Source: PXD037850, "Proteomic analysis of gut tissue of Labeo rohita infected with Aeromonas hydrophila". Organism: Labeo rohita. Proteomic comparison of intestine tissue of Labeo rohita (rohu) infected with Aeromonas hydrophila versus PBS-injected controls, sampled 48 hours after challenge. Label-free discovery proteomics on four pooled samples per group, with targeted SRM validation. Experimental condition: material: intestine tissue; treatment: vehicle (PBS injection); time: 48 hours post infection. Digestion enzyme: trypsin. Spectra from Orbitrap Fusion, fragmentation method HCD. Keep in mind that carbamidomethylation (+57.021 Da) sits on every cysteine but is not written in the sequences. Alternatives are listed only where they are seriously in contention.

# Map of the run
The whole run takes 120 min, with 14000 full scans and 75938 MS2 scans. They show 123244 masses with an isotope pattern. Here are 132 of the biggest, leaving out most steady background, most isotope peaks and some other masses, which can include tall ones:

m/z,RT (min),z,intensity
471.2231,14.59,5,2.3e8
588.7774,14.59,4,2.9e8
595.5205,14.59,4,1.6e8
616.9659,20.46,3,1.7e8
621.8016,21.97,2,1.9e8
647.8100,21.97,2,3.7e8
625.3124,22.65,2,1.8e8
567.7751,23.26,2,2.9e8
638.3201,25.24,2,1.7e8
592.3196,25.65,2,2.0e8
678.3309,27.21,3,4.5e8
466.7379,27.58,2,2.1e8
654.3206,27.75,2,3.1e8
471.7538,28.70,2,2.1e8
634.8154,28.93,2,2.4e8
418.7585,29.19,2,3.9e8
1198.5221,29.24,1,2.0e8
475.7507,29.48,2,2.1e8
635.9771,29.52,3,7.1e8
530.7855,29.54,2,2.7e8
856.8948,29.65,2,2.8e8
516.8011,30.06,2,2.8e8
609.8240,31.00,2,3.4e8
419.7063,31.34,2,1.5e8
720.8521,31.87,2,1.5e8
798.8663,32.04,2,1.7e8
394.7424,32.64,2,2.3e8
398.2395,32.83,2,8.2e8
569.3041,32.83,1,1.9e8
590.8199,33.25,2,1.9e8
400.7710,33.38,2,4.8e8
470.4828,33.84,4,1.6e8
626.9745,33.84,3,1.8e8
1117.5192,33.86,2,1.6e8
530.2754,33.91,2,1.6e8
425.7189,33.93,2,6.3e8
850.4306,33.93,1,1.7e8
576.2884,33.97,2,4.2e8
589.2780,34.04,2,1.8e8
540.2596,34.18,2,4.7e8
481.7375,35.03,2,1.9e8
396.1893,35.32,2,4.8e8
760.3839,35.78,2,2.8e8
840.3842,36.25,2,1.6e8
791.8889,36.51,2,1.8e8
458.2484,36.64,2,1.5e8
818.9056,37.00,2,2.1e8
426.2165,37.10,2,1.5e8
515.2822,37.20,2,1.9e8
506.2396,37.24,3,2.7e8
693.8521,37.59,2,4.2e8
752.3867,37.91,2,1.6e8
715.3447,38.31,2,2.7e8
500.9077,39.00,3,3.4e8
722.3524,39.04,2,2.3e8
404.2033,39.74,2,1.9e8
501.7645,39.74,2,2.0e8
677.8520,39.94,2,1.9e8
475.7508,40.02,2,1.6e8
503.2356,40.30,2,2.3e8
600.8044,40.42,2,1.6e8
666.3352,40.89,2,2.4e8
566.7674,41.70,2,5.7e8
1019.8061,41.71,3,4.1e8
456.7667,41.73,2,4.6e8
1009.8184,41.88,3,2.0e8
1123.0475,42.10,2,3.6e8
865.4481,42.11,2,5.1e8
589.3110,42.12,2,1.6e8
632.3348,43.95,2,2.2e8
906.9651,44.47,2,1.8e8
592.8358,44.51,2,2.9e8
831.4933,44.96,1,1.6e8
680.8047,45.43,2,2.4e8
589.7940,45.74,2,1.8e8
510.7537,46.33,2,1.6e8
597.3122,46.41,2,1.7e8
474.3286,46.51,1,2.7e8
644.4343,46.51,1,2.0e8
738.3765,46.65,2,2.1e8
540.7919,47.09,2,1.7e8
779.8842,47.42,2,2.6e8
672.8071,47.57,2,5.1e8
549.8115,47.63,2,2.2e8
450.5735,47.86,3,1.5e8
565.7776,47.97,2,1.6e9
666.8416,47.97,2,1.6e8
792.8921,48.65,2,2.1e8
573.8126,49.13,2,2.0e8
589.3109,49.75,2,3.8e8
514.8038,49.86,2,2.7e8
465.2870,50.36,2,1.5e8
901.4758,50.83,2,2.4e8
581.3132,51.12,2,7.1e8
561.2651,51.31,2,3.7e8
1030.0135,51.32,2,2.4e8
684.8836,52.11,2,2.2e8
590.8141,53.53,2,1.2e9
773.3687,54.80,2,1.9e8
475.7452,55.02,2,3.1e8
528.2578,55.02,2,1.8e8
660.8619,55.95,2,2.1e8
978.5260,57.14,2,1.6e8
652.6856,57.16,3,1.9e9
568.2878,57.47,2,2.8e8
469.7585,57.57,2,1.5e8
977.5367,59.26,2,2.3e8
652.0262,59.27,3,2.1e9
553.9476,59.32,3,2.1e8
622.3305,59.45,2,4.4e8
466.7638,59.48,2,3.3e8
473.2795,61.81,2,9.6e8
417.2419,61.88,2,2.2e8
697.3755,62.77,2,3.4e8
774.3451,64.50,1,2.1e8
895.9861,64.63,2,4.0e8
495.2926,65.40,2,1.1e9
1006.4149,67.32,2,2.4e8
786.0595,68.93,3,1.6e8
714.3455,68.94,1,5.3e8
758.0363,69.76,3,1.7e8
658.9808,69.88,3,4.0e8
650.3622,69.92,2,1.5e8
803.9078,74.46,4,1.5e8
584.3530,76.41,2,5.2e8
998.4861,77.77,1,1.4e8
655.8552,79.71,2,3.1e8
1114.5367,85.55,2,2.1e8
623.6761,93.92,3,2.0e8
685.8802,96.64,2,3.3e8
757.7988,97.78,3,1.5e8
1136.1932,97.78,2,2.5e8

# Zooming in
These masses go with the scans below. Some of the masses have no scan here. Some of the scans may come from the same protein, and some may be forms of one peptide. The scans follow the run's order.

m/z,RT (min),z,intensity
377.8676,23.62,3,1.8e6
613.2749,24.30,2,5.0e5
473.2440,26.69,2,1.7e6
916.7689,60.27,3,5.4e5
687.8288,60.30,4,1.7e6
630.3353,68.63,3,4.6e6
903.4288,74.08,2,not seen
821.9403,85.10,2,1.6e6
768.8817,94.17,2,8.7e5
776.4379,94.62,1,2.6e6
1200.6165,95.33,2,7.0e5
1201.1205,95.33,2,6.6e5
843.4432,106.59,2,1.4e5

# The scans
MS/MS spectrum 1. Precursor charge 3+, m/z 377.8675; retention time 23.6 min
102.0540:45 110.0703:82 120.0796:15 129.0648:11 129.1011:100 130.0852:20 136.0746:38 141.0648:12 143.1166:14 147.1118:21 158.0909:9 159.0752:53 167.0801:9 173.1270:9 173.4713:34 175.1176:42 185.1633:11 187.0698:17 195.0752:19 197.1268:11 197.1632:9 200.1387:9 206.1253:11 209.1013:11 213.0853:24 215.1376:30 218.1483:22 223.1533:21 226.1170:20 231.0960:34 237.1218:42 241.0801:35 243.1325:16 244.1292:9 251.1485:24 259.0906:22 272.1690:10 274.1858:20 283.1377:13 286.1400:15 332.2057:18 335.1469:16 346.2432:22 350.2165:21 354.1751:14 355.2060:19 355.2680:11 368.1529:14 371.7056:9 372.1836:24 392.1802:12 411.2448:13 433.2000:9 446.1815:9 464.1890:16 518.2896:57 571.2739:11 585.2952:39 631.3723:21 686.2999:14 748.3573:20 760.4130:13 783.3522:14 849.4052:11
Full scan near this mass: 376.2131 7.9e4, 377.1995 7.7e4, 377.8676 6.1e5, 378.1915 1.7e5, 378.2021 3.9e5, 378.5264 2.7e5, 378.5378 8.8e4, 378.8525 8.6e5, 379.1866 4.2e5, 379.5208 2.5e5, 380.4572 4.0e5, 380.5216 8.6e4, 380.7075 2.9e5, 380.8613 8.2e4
Top hit: EELEKLENK
Confidence: 90%
Alternative assignments: IEEELGDKAK (confidence 10%)
More than one peptide fits the precursor and some of the fragments.
From: Kinesin-like protein KIF16B (H4Q32_004833, A0ABQ8N224)
Peak annotations for the first candidate: 102.0540 [a1]; 129.1011 [y1-H2O]; 130.0852 [y1-NH3]; 147.1118 [y1]; 231.0960 [a2]; 241.0801 [b2-H2O]; 244.1292 [y2-NH3]; 259.0906 [b2]; 372.1836 [y3-H2O]; 631.3723 [y5]; 760.4130 [y6]
Likely also present: DAVTYTEHAK/3 at m/z 378.85, with 187.0698 [b2]; 218.1483 [y2]; 286.1400 [b3]; 355.2060 [y3]; 585.2952 [y5]; 748.3573 [y6]; 849.4052 [y7]

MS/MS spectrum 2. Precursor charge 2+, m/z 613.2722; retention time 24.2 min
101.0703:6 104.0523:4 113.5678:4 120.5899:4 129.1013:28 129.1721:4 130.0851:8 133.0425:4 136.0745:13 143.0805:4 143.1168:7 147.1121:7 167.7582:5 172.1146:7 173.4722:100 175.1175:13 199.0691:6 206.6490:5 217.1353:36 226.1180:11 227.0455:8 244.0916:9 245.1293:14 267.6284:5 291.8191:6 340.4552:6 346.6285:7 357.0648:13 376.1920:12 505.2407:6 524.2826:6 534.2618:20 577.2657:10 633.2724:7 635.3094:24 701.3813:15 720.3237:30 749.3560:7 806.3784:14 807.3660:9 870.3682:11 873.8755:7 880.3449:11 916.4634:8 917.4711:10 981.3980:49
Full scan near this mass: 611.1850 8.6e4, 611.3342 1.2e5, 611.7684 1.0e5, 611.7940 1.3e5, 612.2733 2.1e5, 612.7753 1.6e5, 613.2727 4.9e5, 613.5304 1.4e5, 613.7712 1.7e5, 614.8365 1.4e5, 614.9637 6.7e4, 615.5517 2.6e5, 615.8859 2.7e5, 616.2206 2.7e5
Top hit: MLTCSQEGSGR
Confidence: 85%
From: ATP-dependent (S)-NAD(P)H-hydrate dehydratase (ROHU_029128, A0A498LY36)
Peak annotations: 101.0703 [imm Q]; 104.0523 [imm M]; 133.0425 [imm C(cam)]; 175.1175 [y1]; 217.1353 [a2]; 245.1293 [b2]; 376.1920 [y4]; 505.2407 [y5]; 720.3237 [y7]; 880.3449 [y8]; 981.3980 [y9]

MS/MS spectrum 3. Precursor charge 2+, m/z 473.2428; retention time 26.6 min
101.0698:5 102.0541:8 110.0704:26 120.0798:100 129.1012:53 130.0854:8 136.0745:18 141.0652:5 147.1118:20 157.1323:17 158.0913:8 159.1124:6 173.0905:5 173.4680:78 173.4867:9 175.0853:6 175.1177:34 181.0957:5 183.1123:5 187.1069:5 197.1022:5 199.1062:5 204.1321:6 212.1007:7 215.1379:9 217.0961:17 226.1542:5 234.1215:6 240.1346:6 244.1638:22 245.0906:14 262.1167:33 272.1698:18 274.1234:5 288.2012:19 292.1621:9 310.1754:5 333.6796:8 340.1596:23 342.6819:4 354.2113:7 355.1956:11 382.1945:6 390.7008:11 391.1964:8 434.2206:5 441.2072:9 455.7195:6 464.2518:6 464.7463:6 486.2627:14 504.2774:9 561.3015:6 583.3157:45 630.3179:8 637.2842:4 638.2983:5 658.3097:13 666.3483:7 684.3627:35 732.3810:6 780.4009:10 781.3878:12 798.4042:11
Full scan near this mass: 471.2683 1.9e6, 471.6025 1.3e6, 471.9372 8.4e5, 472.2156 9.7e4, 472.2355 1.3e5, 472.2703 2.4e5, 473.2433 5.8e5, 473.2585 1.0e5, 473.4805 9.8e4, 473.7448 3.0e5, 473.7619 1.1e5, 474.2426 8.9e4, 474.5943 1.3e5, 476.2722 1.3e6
Top hit: FNTPNQPK
Confidence: 99%
From: Obg-like ATPase 1 (H4Q32_011822, A0ABQ8MKD1)
Peak annotations: 101.0698 [imm Q]; 120.0798 [imm F]; 129.1012 [y1-H2O]; 130.0854 [y1-NH3]; 147.1118 [y1]; 181.0957 [internal TP-H2O]; 199.1062 [internal TP]; 212.1007 [internal PN]; 226.1542 [y2-H2O]; 234.1215 [a2]; 244.1638 [y2]; 245.0906 [b2-NH3]; 262.1167 [b2]; 292.1621 [y5++]; 333.6796 [y6-H2O++]; 340.1596 [internal PNQ]; 342.6819 [y6++]; 354.2113 [y3-H2O]; 355.1956 [y3-NH3]; 390.7008 [y7-H2O++]; 391.1964 [y7-NH3++]; 441.2072 [internal TPNQ]; 486.2627 [y4]; 583.3157 [y5]; 666.3483 [y6-H2O]; 684.3627 [y6]; 780.4009 [y7-H2O]; 798.4042 [y7]

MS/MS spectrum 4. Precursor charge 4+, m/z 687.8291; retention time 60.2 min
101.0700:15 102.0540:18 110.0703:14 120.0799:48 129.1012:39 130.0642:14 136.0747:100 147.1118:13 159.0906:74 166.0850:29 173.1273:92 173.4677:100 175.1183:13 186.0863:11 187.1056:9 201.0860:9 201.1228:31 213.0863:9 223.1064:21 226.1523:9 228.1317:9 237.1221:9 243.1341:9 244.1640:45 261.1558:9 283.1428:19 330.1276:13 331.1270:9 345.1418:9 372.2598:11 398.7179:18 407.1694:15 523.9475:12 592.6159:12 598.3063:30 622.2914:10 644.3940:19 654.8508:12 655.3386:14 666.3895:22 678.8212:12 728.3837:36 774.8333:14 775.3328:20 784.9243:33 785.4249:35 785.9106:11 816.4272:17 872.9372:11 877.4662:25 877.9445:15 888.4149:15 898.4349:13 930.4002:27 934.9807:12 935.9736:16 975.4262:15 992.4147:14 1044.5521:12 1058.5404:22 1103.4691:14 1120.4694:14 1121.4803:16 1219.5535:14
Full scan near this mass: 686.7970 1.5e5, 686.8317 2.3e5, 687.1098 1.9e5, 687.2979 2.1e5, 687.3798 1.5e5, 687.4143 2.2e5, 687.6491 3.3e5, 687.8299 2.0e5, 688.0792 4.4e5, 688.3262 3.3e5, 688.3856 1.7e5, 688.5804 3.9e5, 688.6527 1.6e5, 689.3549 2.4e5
Top hit: YGWTENEDGQIFIHNQEESVKPK
Confidence: 99%
From: Eukaryotic translation initiation factor 3 subunit K (EIF3K, A0A498L961)
Peak annotations: 101.0700 [imm Q]; 102.0540 [imm E]; 110.0703 [imm H]; 120.0799 [imm F]; 129.1012 [y1-H2O]; 136.0747 [imm Y]; 147.1118 [y1]; 159.0906 [imm W]; 244.1640 [y2]; 345.1418 [internal TEN]; 372.2598 [y3]; 407.1694 [b3]; 598.3063 [y10++]; 654.8508 [y11++]; 728.3837 [y12++]; 784.9243 [y13++]; 785.4249 [y13++ isotope]; 877.4662 [y15++]; 934.9807 [y16++]; 1058.5404 [y9]

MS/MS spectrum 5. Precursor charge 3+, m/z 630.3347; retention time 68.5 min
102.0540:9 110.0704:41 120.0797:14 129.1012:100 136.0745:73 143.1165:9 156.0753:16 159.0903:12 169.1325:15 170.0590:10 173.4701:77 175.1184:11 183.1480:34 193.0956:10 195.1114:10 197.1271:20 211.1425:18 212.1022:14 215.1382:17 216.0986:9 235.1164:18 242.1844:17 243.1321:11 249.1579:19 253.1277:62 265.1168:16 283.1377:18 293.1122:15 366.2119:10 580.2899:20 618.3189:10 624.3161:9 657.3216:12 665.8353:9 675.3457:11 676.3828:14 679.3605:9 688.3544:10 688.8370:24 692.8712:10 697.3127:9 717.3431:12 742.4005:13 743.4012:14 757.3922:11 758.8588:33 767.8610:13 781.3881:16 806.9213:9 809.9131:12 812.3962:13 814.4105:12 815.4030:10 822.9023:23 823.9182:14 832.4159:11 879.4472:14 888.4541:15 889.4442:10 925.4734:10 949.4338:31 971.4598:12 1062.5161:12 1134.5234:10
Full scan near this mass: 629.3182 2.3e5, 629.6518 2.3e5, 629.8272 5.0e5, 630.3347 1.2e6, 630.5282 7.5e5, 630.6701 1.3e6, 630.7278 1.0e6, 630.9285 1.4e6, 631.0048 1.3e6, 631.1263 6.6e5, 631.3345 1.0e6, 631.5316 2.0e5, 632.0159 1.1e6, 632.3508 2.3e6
Top hit: none found

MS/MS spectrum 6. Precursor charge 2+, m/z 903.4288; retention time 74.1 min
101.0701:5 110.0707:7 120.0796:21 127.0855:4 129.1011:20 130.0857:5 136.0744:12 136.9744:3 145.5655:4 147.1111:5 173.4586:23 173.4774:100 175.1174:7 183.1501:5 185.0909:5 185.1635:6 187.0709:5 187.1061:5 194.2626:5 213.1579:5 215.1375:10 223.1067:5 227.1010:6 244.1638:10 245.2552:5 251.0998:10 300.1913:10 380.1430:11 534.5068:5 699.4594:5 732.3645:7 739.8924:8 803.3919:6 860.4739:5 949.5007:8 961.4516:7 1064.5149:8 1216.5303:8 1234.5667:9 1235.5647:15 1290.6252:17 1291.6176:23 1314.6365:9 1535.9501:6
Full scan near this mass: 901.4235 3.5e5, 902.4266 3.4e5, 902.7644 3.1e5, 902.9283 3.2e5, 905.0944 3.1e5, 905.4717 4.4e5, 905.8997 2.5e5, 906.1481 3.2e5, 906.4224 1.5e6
Top hit: no confident match

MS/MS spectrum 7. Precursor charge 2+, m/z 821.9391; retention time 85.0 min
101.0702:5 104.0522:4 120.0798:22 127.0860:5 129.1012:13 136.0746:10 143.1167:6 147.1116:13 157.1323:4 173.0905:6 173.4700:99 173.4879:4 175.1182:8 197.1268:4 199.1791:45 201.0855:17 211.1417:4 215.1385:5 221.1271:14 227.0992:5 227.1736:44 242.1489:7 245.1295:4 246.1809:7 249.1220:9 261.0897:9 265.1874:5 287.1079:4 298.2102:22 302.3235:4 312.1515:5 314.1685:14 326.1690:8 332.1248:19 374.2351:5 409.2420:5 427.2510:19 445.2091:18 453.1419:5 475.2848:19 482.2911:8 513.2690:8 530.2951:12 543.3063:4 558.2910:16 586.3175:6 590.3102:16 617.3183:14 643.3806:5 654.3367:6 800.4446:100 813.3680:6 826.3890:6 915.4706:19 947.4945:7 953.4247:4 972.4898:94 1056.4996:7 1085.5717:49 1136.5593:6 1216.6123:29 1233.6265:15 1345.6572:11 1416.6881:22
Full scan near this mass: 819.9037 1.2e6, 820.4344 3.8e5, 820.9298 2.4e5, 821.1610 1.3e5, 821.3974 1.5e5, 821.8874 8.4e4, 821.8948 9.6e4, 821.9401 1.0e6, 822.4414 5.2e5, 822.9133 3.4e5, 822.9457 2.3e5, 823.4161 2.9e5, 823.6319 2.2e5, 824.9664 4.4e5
Top hit: LLAEMLGDPLDTQVK
Confidence: 99%
From: Eukaryotic translation initiation factor 3 subunit K (EIF3K, A0A498L961)
Peak annotations: 101.0702 [imm Q]; 104.0522 [imm M]; 129.1012 [y1-H2O]; 147.1116 [y1]; 173.0905 [internal AE-CO]; 199.1791 [a2]; 201.0855 [internal AE]; 211.1417 [internal PL]; 227.1736 [b2]; 245.1295 [internal ML]; 246.1809 [y2]; 261.0897 [internal EM]; 298.2102 [b3]; 314.1685 [internal LAE]; 326.1690 [internal DPL]; 332.1248 [internal AEM]; 374.2351 [y3]; 409.2420 [b4-H2O]; 427.2510 [b4]; 445.2091 [internal LAEM]; 475.2848 [y4]; 530.2951 [a5]; 558.2910 [b5]; 590.3102 [y5]; 654.3367 [internal PLDTQV]; 800.4446 [y7]; 915.4706 [y8]; 972.4898 [y9]; 1085.5717 [y10]; 1216.6123 [y11]; 1345.6572 [y12]; 1416.6881 [y13]

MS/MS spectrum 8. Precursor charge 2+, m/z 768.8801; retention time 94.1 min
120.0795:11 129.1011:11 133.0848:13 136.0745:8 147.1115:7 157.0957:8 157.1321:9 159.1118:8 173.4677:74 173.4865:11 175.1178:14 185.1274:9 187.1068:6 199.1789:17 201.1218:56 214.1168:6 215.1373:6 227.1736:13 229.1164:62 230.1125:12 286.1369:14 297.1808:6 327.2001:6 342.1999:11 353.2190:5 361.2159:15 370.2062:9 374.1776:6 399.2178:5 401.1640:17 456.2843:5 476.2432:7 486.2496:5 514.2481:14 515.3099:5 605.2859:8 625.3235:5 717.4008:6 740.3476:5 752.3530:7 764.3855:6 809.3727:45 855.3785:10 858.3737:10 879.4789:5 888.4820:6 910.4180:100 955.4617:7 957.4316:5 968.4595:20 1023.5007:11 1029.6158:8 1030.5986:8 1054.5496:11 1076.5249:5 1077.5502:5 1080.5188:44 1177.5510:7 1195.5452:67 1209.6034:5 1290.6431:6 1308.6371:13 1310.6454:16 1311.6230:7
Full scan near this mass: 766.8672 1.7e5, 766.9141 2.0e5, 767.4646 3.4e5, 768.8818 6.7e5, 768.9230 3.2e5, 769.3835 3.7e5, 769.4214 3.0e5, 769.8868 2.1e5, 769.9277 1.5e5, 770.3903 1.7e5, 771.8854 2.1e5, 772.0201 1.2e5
Top hit: DLIDGITGFEDSVR
Confidence: 99%
From: Eukaryotic translation initiation factor 3 subunit K (EIF3K, A0A498L961)
Peak annotations: 120.0795 [imm F]; 159.1118 [internal SV-CO]; 175.1178 [y1]; 187.1068 [internal SV]; 199.1789 [internal LI-CO]; 201.1218 [a2]; 215.1373 [internal IT]; 227.1736 [internal LI]; 229.1164 [b2]; 286.1369 [internal IDG]; 342.1999 [b3]; 361.2159 [y3]; 399.2178 [internal LIDG]; 476.2432 [y4]; 486.2496 [a5]; 514.2481 [b5]; 605.2859 [y5]; 752.3530 [y6]; 809.3727 [y7]; 910.4180 [y8]; 1023.5007 [y9]; 1080.5188 [y10]; 1177.5510 [y11-H2O]; 1195.5452 [y11]; 1308.6371 [y12]

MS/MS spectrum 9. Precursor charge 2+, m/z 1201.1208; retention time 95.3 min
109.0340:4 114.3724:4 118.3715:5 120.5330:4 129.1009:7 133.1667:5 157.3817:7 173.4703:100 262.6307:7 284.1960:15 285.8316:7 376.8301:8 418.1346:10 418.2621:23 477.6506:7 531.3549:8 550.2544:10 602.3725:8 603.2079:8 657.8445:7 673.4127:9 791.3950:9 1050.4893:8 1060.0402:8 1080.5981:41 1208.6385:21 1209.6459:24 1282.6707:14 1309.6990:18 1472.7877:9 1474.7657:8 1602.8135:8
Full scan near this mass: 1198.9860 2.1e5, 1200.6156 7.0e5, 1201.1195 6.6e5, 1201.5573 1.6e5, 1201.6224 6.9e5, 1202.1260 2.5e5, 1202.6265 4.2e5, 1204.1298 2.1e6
Top hit: IGIIGGCQEYTGAPYFAAISALK selected as M+1
Confidence: 90%
From: ATP-dependent (S)-NAD(P)H-hydrate dehydratase (ROHU_029128, A0A498LY36)
Peak annotations: 129.1009 [y1-H2O]; 284.1960 [b3]; 418.1346 [internal CQE]; 418.2621 [y4]; 531.3549 [y5]; 602.3725 [y6]; 673.4127 [y7]; 1050.4893 [y20-NH3++]; 1080.5981 [y10]; 1208.6385 [y12]; 1209.6459 [y12 isotope]; 1309.6990 [y13]; 1472.7877 [y14]

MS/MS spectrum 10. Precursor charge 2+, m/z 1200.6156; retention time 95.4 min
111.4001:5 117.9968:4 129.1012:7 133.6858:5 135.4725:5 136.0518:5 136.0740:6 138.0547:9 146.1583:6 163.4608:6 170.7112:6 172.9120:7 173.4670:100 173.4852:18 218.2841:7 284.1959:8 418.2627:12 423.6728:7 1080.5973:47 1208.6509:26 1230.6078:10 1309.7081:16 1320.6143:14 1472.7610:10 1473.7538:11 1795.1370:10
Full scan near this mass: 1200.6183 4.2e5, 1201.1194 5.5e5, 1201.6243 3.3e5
Top hit: IGIIGGCQEYTGAPYFAAISALK
Confidence: 90%
From: ATP-dependent (S)-NAD(P)H-hydrate dehydratase (ROHU_029128, A0A498LY36)
Peak annotations: 129.1012 [y1-H2O]; 136.0740 [imm Y]; 284.1959 [b3]; 418.2627 [y4]; 1080.5973 [y10]; 1208.6509 [y12]; 1309.7081 [y13]; 1320.6143 [b13]; 1472.7610 [y14]; 1473.7538 [y14 isotope]

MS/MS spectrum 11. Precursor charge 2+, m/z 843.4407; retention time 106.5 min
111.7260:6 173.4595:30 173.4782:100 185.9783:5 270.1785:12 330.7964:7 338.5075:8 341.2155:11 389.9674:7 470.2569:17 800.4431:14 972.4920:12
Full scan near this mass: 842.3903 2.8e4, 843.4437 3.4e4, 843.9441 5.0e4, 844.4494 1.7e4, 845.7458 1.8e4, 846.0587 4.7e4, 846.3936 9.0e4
Top hit: [Carbamyl]-LLAEMLGDPLDTQVK
Confidence: 40%
From: Eukaryotic translation initiation factor 3 subunit K (EIF3K, A0A498L961), if the peptide is right
Peak annotations: 270.1785 [b2]; 341.2155 [b3]; 470.2569 [b4]; 800.4431 [y7]; 972.4920 [y9]

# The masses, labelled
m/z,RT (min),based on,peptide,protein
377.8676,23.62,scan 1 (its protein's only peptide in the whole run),EELEKLENK,Kinesin-like protein KIF16B (A0ABQ8N224) (rests on one peptide)
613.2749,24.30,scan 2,MLTCSQEGSGR,ATP-dependent (S)-NAD(P)H-hydrate dehydratase (A0A498LY36)
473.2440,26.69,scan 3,FNTPNQPK,Obg-like ATPase 1 (A0ABQ8MKD1)
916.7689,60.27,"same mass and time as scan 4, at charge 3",YGWTENEDGQIFIHNQEESVKPK,EIF3K
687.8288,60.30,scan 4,YGWTENEDGQIFIHNQEESVKPK,EIF3K
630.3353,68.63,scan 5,unassigned,-
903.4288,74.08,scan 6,unassigned,-
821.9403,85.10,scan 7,LLAEMLGDPLDTQVK,EIF3K
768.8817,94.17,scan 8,DLIDGITGFEDSVR,EIF3K
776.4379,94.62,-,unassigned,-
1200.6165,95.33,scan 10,IGIIGGCQEYTGAPYFAAISALK,ATP-dependent (S)-NAD(P)H-hydrate dehydratase (A0A498LY36)
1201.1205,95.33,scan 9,IGIIGGCQEYTGAPYFAAISALK selected as M+1,ATP-dependent (S)-NAD(P)H-hydrate dehydratase (A0A498LY36)
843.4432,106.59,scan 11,[Carbamyl]-LLAEMLGDPLDTQVK (only a guess),"EIF3K, if the peptide is right"

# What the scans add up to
- Scans 2, 9 and 10: 2 peptides of ATP-dependent (S)-NAD(P)H-hydrate dehydratase (ROHU_029128, A0A498LY36). These scans cover residues 373-395 and 489-499 of its 924 residues.
- Scans 4, 7 and 8: 3 peptides of Eukaryotic translation initiation factor 3 subunit K (EIF3K, A0A498L961). These scans cover residues 127-140, 158-172 and 178-200 of its 219 residues. Scan 11 may belong here too.